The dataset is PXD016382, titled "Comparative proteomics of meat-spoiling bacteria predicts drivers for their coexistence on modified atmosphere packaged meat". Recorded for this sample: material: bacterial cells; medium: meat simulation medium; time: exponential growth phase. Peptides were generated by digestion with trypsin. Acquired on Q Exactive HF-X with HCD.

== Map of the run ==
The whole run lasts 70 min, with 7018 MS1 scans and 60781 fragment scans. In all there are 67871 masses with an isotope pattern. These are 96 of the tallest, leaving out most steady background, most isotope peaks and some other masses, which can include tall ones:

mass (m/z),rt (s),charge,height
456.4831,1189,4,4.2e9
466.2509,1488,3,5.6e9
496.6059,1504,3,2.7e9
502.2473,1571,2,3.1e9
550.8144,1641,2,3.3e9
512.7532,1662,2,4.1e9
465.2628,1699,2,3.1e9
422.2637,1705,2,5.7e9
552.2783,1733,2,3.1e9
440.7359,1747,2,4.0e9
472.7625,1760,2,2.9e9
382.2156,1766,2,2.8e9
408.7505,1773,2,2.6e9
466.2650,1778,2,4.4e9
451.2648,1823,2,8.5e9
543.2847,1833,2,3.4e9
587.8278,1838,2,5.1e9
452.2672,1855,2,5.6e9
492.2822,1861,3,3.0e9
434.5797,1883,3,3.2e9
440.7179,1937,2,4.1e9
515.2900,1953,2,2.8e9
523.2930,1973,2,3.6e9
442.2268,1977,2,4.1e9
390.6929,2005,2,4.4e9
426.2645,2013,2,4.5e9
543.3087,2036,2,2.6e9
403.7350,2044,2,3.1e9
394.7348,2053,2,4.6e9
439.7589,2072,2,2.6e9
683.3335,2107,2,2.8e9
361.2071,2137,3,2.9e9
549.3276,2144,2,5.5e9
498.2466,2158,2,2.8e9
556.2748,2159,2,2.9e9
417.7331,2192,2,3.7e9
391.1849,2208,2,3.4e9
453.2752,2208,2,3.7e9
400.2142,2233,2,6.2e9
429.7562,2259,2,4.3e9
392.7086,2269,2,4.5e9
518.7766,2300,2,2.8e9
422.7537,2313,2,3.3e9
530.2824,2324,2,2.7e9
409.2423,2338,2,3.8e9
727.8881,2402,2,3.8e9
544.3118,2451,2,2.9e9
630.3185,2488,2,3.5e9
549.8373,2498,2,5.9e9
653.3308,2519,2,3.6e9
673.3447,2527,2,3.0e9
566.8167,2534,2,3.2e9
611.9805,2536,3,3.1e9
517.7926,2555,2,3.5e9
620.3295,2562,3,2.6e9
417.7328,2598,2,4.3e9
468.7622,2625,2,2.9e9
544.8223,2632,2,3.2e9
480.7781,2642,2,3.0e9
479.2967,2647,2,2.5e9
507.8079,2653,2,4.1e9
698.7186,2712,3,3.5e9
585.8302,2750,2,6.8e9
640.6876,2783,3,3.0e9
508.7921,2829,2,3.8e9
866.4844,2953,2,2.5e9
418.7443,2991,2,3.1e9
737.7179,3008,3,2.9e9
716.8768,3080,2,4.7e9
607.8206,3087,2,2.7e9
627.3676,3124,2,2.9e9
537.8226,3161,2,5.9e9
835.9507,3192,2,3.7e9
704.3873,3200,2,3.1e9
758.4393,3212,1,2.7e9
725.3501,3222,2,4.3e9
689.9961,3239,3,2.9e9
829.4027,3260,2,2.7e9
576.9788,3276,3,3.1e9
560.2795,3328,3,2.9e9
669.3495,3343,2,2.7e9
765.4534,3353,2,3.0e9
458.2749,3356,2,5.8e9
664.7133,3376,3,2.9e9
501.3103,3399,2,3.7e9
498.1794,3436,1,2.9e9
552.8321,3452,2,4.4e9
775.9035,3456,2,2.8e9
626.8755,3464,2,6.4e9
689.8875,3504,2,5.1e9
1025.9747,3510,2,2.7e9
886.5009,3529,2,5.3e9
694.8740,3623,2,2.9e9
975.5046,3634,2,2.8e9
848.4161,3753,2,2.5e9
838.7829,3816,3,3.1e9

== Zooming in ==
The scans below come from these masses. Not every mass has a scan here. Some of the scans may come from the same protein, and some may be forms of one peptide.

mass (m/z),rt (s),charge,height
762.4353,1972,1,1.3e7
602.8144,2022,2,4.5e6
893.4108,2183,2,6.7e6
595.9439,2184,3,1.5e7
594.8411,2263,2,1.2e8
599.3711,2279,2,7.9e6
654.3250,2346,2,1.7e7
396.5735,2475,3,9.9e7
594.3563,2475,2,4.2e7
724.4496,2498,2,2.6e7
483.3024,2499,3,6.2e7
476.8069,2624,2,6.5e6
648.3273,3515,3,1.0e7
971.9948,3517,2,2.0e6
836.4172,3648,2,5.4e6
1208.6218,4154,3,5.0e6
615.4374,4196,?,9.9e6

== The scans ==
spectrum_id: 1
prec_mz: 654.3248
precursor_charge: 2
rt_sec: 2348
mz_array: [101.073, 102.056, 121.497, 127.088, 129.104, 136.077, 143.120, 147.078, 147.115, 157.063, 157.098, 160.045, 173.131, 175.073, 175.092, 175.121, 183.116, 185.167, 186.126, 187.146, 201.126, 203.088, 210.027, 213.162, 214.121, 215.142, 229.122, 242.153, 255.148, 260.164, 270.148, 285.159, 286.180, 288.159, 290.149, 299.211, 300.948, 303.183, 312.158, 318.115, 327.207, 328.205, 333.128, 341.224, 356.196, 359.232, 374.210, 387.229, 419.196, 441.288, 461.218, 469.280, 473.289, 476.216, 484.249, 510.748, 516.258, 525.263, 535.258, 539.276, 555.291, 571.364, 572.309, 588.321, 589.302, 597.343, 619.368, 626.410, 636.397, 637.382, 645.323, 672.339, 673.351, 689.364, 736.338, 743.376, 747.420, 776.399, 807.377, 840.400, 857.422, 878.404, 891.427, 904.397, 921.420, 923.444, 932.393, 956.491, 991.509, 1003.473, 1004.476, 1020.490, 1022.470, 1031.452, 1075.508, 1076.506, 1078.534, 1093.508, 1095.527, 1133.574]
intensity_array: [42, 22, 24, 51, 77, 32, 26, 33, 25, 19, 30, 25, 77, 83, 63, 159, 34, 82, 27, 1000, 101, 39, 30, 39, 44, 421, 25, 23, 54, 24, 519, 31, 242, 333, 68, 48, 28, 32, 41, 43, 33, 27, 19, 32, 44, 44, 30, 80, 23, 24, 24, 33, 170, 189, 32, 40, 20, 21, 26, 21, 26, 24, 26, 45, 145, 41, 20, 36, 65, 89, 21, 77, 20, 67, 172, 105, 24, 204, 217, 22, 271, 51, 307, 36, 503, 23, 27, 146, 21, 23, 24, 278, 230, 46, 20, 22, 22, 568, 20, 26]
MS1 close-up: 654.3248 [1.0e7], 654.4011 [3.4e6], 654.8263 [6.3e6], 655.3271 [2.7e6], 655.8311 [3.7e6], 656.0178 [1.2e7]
Fragment ions:
175.121	y_1
290.149	y_2
419.196	y_3
476.216	y_4
589.302	y_5
736.338	y_6
807.377	y_7
921.420	y_8
461.218	y_8++
1020.490	y_9
510.748	y_9++
1133.574	y_10
175.073	b_2
288.159	b_3
387.229	b_4
572.309	b_6
672.339	y_6-CH4SO
743.376	y_7-CH4SO
857.422	y_8-CH4SO
904.397	y_8-NH3
956.491	y_9-CH4SO
157.063	b_2-H2O
270.148	b_3-H2O
484.249	b_5-NH3
147.078	a_2
260.164	a_3
359.232	a_4
645.323	p-H2O++
285.159	int. VNA
327.207	int. IVN
333.128	int. NAM(ox)
102.056	imm E
Peptide: SSIVNAM(ox)LGEDR - near certain
Probably mixed in: TIAMDSTDGLQR/2 at m/z 654.33, with b_2 215.142, b_3 286.180, y_2 303.183, y_4 473.289, y_5 588.321, y_6 689.364, y_7 776.399, y_8 891.427, y_9 1022.470, y_10 1093.508

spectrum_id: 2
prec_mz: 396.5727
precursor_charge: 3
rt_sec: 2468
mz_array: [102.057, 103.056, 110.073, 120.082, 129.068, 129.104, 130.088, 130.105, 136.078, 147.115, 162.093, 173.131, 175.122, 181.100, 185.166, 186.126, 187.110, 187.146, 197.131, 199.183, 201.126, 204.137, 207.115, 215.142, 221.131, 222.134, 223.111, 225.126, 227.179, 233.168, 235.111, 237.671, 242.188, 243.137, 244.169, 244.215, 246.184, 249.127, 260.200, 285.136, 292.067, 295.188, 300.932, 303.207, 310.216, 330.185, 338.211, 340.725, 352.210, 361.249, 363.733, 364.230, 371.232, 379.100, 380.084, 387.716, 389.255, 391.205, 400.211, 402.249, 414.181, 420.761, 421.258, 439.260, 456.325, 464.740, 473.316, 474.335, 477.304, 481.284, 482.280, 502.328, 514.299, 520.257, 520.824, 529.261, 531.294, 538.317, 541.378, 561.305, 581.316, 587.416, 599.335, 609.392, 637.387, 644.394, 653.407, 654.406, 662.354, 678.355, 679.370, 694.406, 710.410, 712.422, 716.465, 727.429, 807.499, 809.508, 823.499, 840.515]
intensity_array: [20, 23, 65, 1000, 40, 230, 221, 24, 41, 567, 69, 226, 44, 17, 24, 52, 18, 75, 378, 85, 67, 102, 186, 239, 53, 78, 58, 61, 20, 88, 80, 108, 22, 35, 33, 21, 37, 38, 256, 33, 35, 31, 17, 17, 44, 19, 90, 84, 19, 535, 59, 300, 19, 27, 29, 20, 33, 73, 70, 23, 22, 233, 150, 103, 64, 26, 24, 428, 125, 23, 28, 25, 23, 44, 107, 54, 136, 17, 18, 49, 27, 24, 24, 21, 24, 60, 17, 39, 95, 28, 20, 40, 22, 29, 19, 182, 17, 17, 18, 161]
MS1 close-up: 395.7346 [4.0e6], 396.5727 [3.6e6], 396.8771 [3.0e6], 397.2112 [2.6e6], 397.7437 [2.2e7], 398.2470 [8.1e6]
Fragment ions:
147.115	y_1
204.137	y_2
303.207	y_3
727.429	y_7
840.515	y_8
420.761	y_8++
477.304	y_9++
520.824	y_10++
235.111	b_2
129.104	y_1-H2O
130.088	y_1-NH3
186.126	y_2-H2O
187.110	y_2-NH3
710.410	y_7-NH3
330.185	b_3-H2O
207.115	a_2
371.232	int. SIIG
120.082	imm F
130.105	y_1-H2O M+1
Peptide: FSIIGRPNVGK - very likely; FSLIGRPNVGK - long shot

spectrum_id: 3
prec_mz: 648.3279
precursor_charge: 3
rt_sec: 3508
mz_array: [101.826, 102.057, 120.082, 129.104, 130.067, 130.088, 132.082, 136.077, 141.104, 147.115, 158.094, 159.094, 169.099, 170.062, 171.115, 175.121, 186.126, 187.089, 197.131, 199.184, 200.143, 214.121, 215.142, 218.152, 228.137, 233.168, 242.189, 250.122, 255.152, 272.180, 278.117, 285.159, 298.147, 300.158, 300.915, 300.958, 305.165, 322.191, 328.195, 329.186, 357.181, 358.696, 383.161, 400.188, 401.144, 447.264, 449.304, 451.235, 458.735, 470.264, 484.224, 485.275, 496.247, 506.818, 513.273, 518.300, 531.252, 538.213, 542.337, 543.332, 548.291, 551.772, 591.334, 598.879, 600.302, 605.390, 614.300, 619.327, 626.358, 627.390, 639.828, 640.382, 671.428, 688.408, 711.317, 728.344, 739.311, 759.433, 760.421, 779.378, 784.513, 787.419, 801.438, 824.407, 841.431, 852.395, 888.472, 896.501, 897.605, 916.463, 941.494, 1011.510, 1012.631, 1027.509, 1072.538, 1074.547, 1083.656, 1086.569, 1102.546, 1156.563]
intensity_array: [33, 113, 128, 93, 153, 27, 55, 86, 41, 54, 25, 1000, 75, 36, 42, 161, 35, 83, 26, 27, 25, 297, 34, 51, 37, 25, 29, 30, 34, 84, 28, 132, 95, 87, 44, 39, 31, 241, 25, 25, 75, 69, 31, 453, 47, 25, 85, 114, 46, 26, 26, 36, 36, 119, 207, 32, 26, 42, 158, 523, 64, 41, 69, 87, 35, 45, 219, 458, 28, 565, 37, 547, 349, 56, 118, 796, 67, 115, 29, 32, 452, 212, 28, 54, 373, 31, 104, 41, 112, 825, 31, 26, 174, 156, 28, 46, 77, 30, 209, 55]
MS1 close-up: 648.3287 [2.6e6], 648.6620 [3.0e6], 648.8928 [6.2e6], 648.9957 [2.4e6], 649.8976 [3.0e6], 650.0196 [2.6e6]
Fragment ions:
175.121	y_1
322.191	y_2
451.235	y_3
614.300	y_4
728.344	y_5
841.431	y_6
1027.509	y_7
1156.563	y_8
548.291	b_4
619.327	b_5
358.696	b_6++
787.419	b_7
916.463	b_8
458.735	b_8++
1102.546	b_9
551.772	b_9++
158.094	y_1-NH3
305.165	y_2-NH3
711.317	y_5-NH3
824.407	y_6-NH3
591.334	a_5
888.472	a_8
1074.547	a_9
141.104	int. AP-CO
169.099	int. AP
200.143	int. LN-CO
228.137	int. LN
250.122	int. NY-CO
278.117	int. NY
484.224	int. PAEW
102.057	imm E
120.082	imm F
136.077	imm Y
159.094	imm W
Peptide: DRLYAPAEWLNYEFR - near certain

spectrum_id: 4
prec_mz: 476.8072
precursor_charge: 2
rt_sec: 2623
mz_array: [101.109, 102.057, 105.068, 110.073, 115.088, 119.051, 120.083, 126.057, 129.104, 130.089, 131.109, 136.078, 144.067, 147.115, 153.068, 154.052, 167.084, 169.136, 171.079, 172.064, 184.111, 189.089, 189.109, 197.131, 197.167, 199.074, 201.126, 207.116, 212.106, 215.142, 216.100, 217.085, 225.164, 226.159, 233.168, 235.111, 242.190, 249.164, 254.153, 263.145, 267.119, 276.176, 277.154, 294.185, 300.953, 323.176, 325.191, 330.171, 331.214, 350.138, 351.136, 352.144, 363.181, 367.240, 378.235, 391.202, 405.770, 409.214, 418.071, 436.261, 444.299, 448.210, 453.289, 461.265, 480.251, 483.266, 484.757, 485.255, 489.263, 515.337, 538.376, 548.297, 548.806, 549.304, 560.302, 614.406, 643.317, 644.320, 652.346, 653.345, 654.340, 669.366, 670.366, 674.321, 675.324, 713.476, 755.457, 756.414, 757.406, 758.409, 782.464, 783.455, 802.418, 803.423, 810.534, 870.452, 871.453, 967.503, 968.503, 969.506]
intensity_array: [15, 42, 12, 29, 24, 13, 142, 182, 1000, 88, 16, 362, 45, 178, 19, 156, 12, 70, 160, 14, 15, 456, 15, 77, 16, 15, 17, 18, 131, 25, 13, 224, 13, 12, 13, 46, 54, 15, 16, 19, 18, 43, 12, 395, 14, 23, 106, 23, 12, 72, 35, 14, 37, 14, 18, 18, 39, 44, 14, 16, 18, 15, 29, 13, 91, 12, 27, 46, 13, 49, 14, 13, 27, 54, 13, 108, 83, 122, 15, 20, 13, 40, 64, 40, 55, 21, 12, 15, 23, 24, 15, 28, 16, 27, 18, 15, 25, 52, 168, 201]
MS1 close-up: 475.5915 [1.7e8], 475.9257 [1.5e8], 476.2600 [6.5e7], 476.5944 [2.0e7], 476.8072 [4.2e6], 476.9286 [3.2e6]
Fragment ions:
331.214	y_3
444.299	y_4
515.337	y_5
614.406	y_6
713.476	y_7
810.534	y_8
405.770	y_8++
115.088	a_2
Peptide: AAPVVAIVGR - likely

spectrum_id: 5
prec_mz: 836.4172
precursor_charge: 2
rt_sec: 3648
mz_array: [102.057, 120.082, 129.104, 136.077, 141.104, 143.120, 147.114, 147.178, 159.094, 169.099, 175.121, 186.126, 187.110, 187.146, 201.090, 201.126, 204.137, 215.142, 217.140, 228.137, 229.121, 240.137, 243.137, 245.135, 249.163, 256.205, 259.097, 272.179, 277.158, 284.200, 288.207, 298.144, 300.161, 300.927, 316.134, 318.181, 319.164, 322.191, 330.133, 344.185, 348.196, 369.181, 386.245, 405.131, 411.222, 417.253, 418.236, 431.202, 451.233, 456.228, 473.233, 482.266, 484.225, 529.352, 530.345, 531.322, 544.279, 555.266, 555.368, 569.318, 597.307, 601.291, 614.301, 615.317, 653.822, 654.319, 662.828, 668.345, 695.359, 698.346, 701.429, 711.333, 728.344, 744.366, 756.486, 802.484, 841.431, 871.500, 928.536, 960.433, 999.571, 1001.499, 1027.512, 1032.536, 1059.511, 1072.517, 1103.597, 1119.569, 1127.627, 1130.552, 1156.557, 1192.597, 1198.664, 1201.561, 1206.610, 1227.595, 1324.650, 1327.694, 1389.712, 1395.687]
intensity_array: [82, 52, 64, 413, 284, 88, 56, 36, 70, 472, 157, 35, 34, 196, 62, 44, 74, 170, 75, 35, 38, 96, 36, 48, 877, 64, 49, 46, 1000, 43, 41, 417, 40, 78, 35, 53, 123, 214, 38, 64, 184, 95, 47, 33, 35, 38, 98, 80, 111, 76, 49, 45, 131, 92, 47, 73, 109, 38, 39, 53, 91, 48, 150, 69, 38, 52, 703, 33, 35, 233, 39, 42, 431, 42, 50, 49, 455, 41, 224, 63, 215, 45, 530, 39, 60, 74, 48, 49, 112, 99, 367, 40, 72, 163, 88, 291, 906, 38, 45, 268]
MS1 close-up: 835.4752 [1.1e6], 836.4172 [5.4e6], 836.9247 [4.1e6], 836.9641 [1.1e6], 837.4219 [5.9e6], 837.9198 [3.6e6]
Relative to scan 3, this peptide measures about 271.14 Da lighter. Recurring here: scan 3's y_1, y_2, y_3, y_4, y_5, y_6, y_7 and y_8.
Fragment ions:
175.121	y_1
322.191	y_2
451.233	y_3
614.301	y_4
728.344	y_5
841.431	y_6
1027.512	y_7
1156.557	y_8
1227.595	y_9
1324.650	y_10
662.828	y_10++
1395.687	y_11
698.346	y_11++
277.158	b_2
348.196	b_3
653.822	y_10-H2O++
654.319	y_10-NH3++
249.163	a_2
141.104	int. AP-CO
169.099	int. AP
201.090	int. AE
228.137	int. LN
240.137	int. APA
298.144	int. PAE
316.134	int. EW
369.181	int. APAE
484.225	int. PAEW
597.307	int. PAEWL
102.057	imm E
120.082	imm F
136.077	imm Y
159.094	imm W
Peptide: LYAPAEWLNYEFR - very likely
Probably mixed in: TLEEAQAGDNIGALLR/2 at m/z 835.95, with b_2 215.142, y_2 288.207, b_3 344.185, b_4 473.233, y_5 529.352, y_7 756.486, y_9 928.536, y_10 999.571, y_11 1127.627, y_12 1198.664

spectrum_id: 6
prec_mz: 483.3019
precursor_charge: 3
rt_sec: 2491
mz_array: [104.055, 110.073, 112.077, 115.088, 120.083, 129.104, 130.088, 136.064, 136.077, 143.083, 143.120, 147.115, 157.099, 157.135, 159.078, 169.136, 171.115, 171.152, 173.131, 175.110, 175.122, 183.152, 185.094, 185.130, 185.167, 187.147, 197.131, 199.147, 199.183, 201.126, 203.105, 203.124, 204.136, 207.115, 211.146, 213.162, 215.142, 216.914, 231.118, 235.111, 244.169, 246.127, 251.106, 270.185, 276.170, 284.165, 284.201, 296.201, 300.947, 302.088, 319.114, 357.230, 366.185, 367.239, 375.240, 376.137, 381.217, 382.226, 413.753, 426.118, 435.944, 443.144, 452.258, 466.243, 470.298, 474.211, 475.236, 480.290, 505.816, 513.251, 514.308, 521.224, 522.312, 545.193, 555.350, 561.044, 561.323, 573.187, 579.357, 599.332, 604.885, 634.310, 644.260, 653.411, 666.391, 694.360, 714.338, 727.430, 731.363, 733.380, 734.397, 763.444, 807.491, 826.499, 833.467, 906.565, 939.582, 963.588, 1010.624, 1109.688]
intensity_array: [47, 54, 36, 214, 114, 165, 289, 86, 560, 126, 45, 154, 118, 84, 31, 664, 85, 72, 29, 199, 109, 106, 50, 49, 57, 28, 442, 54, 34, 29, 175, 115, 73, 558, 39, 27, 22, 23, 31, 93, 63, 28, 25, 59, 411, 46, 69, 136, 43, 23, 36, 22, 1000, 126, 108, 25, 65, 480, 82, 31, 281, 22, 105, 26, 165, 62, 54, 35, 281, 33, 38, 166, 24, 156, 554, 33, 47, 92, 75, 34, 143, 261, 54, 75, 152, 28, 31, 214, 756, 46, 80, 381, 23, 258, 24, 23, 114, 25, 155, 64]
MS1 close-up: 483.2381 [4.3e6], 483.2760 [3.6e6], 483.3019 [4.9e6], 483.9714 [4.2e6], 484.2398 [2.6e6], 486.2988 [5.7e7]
Fragment ions:
147.115	y_1
204.136	y_2
514.308	y_5
727.430	y_7
826.499	y_8
413.753	y_8++
939.582	y_9
470.298	y_9++
1010.624	y_10
505.816	y_10++
1109.688	y_11
555.350	y_11++
604.885	y_12++
653.411	y_13++
435.944	y_13+++
143.083	b_2
129.104	y_1-H2O
130.088	y_1-NH3
115.088	a_2
270.185	int. VVA
284.201	int. VAI
296.201	int. PVV
367.239	int. APVV
Peptide: AAPVVAIVGRPNVGK - near certain
Probably mixed in: TTPSVVSFK/2 at m/z 483.28, with b_2 203.105, y_3 381.217, y_4 480.290, y_5 579.357, y_6 666.391, y_7 763.444

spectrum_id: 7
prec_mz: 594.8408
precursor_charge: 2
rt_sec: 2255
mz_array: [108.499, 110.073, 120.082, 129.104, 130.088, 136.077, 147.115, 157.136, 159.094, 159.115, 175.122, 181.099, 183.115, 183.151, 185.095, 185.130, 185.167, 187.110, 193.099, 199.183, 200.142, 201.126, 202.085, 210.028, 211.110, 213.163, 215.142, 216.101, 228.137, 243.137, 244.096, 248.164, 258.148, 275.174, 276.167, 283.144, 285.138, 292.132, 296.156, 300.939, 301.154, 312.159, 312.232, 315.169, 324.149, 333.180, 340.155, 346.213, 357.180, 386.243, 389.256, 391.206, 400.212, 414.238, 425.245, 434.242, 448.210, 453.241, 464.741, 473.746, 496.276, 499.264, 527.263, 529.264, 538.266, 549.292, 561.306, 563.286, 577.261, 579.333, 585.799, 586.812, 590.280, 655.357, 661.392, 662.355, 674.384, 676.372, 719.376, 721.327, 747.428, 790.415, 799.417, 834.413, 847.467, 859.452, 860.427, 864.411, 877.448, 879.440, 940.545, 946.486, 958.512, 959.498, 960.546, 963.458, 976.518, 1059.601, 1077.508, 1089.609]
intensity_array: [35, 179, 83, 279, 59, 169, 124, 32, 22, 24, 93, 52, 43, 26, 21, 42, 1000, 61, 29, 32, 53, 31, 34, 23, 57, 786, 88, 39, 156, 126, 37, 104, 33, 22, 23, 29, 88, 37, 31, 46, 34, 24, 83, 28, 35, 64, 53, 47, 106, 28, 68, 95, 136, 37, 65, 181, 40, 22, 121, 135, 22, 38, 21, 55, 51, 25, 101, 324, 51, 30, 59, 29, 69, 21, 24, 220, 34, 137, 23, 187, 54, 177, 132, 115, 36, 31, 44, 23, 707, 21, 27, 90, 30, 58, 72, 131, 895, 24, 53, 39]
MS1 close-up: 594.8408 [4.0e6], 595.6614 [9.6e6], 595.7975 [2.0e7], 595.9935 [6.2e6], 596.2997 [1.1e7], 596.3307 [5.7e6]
Fragment ions:
175.122	y_1
276.167	y_2
434.242	y_4
563.286	y_5
676.372	y_6
790.415	y_7
877.448	y_8
976.518	y_9
1089.609	y_10
213.163	b_2
312.232	b_3
860.427	y_8-NH3
958.512	y_9-H2O
959.498	y_9-NH3
185.167	a_2
159.115	int. VS-CO
187.110	int. VS
202.085	int. SN
215.142	int. IE-CO
243.137	int. IE
283.144	int. VSN-H2O
301.154	int. VSN
315.169	int. SNI
414.238	int. IVSN
Peptide: VIVSNIEGTTR - near certain
Probably mixed in: LNELMDEAQK/2 at m/z 595.80, with y_1 147.115, b_2 228.137, y_2 275.174, y_3 346.213, b_3 357.180, y_6 721.327, y_7 834.413, y_8 963.458, y_9 1077.508

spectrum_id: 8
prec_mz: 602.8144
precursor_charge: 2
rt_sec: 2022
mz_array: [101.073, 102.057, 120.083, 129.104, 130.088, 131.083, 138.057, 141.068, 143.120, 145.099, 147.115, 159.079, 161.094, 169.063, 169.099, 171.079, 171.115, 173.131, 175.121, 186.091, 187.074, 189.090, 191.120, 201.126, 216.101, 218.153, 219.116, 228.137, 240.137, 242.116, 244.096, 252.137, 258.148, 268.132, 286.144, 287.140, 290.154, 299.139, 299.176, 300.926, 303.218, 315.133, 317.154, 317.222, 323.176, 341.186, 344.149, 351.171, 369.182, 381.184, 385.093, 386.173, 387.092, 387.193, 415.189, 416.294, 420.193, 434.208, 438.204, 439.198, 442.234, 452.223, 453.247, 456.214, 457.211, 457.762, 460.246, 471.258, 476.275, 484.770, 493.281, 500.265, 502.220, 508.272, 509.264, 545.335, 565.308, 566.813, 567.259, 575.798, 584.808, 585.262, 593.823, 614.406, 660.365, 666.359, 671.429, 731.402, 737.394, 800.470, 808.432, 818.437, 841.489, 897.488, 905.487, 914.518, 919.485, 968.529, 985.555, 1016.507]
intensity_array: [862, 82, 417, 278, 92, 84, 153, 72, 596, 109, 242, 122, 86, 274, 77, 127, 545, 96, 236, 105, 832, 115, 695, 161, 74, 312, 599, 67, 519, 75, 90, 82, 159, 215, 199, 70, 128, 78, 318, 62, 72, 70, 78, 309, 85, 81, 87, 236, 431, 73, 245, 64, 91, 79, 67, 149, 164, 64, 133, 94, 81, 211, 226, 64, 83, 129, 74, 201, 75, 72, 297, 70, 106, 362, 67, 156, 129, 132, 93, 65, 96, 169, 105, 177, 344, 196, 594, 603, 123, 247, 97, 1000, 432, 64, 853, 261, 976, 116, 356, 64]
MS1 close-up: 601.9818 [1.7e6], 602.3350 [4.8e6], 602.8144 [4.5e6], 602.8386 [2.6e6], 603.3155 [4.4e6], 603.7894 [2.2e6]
Fragment ions:
147.115	y_1
218.153	y_2
317.222	y_3
416.294	y_4
545.335	y_5
660.365	y_6
731.402	y_7
818.437	y_8
919.485	y_9
460.246	y_9++
187.074	b_2
286.144	b_3
387.193	b_4
129.104	y_1-H2O
130.088	y_1-NH3
201.126	y_2-NH3
169.063	b_2-H2O
268.132	b_3-H2O
369.182	b_4-H2O
456.214	b_5-H2O
102.057	a_1
159.079	a_2
258.148	a_3
344.149	int. DEV
415.189	int. ADEV
Peptide: EGVTSADEVVAK - near certain
Probably mixed in: AVQPAATLAM(ox)SK/2 at m/z 602.33, with b_2 171.115, b_3 299.176, y_3 381.184, y_4 452.223, y_5 565.308, y_6 666.359, y_7 737.394, y_8 808.432, y_9 905.487

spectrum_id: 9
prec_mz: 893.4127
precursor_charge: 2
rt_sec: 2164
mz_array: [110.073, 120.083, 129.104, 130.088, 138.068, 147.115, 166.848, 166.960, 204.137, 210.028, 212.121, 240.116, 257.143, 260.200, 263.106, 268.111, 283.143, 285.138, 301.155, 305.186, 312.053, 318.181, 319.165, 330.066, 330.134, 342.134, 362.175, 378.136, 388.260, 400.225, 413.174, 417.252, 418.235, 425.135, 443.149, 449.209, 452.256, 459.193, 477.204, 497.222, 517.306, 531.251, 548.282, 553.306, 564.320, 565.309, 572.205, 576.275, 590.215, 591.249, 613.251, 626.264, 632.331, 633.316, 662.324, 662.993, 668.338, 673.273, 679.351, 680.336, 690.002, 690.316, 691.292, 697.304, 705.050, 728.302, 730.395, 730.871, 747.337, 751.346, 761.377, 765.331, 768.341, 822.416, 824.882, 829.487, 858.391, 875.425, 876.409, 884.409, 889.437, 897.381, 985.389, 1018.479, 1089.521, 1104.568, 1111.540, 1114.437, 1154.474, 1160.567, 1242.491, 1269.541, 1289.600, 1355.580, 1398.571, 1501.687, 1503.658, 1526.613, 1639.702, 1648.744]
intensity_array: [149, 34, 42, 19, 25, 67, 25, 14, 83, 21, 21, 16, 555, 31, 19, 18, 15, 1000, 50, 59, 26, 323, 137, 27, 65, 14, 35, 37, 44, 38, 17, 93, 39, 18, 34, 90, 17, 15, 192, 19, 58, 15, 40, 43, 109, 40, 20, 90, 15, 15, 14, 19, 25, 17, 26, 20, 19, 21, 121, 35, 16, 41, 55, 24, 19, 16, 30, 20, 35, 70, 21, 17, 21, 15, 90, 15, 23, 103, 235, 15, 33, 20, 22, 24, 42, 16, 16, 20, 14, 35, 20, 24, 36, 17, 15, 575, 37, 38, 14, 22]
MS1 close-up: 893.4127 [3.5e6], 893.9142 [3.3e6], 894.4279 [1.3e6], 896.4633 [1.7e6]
Fragment ions:
147.115	y_1
260.200	y_2
388.260	y_4
517.306	y_5
632.331	y_6
761.377	y_7
889.437	y_8
1018.479	y_9
1089.521	y_10
1160.567	y_11
1289.600	y_12
1501.687	y_14
751.346	y_14++
1648.744	y_15
824.882	y_15++
285.138	b_2
497.222	b_4
626.264	b_5
697.304	b_6
768.341	b_7
897.381	b_8
1398.571	b_12
728.302	b_13++
1526.613	b_14
1639.702	b_15
129.104	y_1-H2O
130.088	y_1-NH3
257.143	a_2
884.409	p-H2O++
342.134	int. PDE
413.174	int. PDEA
613.251	int. PDEAAE
110.073	imm H
120.083	imm F
Peptide: HFPDEAAEQEDEGAIK - near certain

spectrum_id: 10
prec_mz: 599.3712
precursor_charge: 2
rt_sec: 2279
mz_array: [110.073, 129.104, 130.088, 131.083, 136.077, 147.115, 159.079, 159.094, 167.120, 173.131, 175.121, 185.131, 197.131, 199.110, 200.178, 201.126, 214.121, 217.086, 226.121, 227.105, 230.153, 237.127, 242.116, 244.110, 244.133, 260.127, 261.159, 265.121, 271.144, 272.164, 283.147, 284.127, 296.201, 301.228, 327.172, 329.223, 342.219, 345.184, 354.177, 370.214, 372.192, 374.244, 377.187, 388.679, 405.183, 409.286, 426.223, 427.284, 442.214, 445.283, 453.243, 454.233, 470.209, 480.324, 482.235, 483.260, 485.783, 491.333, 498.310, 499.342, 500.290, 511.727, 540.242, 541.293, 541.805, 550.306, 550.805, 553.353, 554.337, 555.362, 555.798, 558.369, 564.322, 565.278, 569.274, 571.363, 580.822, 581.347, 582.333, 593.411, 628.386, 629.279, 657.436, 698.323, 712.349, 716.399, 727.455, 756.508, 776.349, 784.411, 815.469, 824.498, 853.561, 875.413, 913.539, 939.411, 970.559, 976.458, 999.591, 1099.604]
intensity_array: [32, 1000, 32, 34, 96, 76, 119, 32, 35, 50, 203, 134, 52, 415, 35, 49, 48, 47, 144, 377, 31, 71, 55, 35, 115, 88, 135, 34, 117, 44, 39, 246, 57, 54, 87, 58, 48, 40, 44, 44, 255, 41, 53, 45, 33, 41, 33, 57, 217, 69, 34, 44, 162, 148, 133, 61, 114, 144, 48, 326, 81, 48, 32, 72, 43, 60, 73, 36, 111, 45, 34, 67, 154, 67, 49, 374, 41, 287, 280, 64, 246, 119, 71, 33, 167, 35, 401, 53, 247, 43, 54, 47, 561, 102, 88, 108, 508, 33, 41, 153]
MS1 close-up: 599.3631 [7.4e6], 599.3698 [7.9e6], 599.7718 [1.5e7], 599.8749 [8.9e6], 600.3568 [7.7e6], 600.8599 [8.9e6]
Fragment ions:
147.115	y_1
261.159	y_2
374.244	y_3
445.283	y_4
558.369	y_5
657.436	y_6
329.223	y_6++
756.508	y_7
853.561	y_8
427.284	y_8++
491.333	y_9++
217.086	b_2
345.184	b_3
824.498	b_8
129.104	y_1-H2O
130.088	y_1-NH3
244.133	y_2-NH3
327.172	b_3-H2O
Peptide: TDKPVVLAINK - near certain
Probably mixed in: TVAIVANMKPR/2 at m/z 600.36, with y_1 175.121, b_2 201.126, b_3 272.164, y_6 716.399, y_7 815.469, y_9 999.591

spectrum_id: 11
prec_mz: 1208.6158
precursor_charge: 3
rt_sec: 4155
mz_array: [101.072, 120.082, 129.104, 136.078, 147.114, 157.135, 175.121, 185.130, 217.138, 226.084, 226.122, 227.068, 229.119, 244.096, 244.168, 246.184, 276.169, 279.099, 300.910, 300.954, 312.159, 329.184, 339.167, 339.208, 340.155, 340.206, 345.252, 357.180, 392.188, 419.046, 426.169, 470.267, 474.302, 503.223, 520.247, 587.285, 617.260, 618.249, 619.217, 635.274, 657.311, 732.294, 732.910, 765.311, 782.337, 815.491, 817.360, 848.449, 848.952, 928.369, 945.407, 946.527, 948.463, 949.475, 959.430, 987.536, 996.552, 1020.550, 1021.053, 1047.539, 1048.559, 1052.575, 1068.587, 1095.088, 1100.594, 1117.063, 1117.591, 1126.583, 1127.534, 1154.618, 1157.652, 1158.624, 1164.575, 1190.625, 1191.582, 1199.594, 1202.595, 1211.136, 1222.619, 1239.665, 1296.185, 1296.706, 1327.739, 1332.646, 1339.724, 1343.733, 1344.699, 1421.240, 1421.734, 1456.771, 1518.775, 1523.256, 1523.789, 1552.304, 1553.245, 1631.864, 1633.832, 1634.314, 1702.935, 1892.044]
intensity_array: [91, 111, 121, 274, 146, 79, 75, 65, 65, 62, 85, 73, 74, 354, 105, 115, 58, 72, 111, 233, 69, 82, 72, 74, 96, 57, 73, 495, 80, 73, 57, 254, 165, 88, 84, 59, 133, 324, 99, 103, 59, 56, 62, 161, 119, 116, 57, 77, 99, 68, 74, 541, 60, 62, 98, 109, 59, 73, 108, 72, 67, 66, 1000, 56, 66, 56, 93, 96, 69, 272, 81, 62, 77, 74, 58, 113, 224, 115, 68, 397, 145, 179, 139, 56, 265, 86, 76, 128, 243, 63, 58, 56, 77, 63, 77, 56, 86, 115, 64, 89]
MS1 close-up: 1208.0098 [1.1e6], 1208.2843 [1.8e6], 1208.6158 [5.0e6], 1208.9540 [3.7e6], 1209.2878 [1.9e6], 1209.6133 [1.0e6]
Fragment ions:
147.114	y_1
246.184	y_2
345.252	y_3
474.302	y_4
815.491	y_7
987.536	y_9
1157.652	y_11
1327.739	y_13
732.910	y_14++
848.449	y_17++
1892.044	y_19
946.527	y_19++
1068.587	y_21++
1154.618	y_23++
1211.136	y_24++
1239.665	y_25++
1296.185	y_26++
1339.724	y_27++
1421.240	y_28++
1552.304	y_30++
1633.832	y_31++
244.096	b_2
357.180	b_3
520.247	b_4
635.274	b_5
782.337	b_6
945.407	b_7
129.104	y_1-H2O
1117.063	y_22-H2O++
1117.591	y_22-NH3++
226.084	b_2-H2O
227.068	b_2-NH3
339.167	b_3-H2O
340.155	b_3-NH3
503.223	b_4-NH3
617.260	b_5-H2O
618.249	b_5-NH3
765.311	b_6-NH3
928.369	b_7-NH3
1127.534	b_9-H2O
101.072	a_1
329.184	a_3
1202.595	p-NH3+++
229.119	int. DI
279.099	int. YD
392.188	int. DIY
426.169	int. YDF
120.082	imm F
136.078	imm Y
848.952	y_17++ M+1
1421.734	y_28++ M+1
Peptide: QDIYDFYSLGLGDPFPVSGSHGLGLGDLLDEVVK as its M+1 isotope - near certain

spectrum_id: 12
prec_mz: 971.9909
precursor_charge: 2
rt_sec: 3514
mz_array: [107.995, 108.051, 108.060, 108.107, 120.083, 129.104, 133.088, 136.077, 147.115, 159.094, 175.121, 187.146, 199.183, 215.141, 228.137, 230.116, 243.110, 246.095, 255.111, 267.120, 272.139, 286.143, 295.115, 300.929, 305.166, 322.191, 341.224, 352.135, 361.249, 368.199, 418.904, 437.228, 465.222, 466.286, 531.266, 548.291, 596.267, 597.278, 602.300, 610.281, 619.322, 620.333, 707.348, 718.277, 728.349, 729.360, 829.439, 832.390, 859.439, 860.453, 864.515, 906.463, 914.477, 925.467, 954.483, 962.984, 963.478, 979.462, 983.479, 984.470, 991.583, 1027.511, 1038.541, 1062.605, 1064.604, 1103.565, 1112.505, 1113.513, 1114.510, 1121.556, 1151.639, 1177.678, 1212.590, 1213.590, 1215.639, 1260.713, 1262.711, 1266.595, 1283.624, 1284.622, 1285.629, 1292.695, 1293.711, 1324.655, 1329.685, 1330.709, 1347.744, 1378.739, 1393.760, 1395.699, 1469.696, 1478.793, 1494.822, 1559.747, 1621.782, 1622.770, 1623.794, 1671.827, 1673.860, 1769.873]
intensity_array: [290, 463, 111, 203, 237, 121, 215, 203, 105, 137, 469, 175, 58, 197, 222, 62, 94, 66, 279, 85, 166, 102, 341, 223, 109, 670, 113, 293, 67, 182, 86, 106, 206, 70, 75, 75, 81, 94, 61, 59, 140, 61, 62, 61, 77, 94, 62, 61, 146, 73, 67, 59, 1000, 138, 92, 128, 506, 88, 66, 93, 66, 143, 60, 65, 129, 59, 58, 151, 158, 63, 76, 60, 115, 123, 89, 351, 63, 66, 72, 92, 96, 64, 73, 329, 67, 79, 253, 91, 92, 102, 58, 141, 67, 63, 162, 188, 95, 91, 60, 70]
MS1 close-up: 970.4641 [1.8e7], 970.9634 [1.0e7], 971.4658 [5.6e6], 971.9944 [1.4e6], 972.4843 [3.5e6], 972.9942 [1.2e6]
The same neutral mass as scan 3, at another charge and at about the same time. The peaks in common include scan 3's b_4, b_5, y_1, y_2, y_5 and y_7.
Fragment ions:
175.121	y_1
322.191	y_2
728.349	y_5
1027.511	y_7
1324.655	y_10
1395.699	y_11
1671.827	y_13
914.477	y_14++
272.139	b_2
548.291	b_4
619.322	b_5
1215.639	b_10
1329.685	b_11
1621.782	b_13
305.166	y_2-NH3
597.278	y_4-NH3
255.111	b_2-NH3
368.199	b_3-NH3
531.266	b_4-NH3
602.300	b_5-NH3
962.984	p-H2O++
963.478	p-NH3++
120.083	imm F
136.077	imm Y
159.094	imm W
Peptide: DRLYAPAEWLNYEFR - near certain

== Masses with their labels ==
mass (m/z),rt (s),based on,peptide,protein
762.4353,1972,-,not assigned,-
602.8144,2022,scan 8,EGVTSADEVVAK,der
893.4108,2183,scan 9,HFPDEAAEQEDEGAIK,der
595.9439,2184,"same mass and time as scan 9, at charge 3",HFPDEAAEQEDEGAIK,der
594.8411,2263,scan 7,VIVSNIEGTTR,der
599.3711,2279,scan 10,TDKPVVLAINK,der
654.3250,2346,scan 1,SSIVNAM(ox)LGEDR,der
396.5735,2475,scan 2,FSIIGRPNVGK,der
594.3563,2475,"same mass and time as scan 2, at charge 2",FSIIGRPNVGK,der
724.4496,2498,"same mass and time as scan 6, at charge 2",AAPVVAIVGRPNVGK,der
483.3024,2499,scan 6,AAPVVAIVGRPNVGK,der
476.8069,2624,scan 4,AAPVVAIVGR (uncertain),"der, if the peptide is right"
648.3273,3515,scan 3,DRLYAPAEWLNYEFR,der
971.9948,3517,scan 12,DRLYAPAEWLNYEFR,der
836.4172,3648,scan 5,LYAPAEWLNYEFR,der
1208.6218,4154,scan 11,QDIYDFYSLGLGDPFPVSGSHGLGLGDLLDEVVK as its M+1 isotope,der
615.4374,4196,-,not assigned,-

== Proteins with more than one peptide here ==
- Scans 1, 2, 3, 5, 6, 7, 8, 9, 10, 11 and 12: 10 peptides of GTPase Der (der, A0AB35G1F9). These scans cover residues 2-16, 40-54, 94-105, 110-120 and 128-211 of its 437 residues. Scan 4 may belong here too.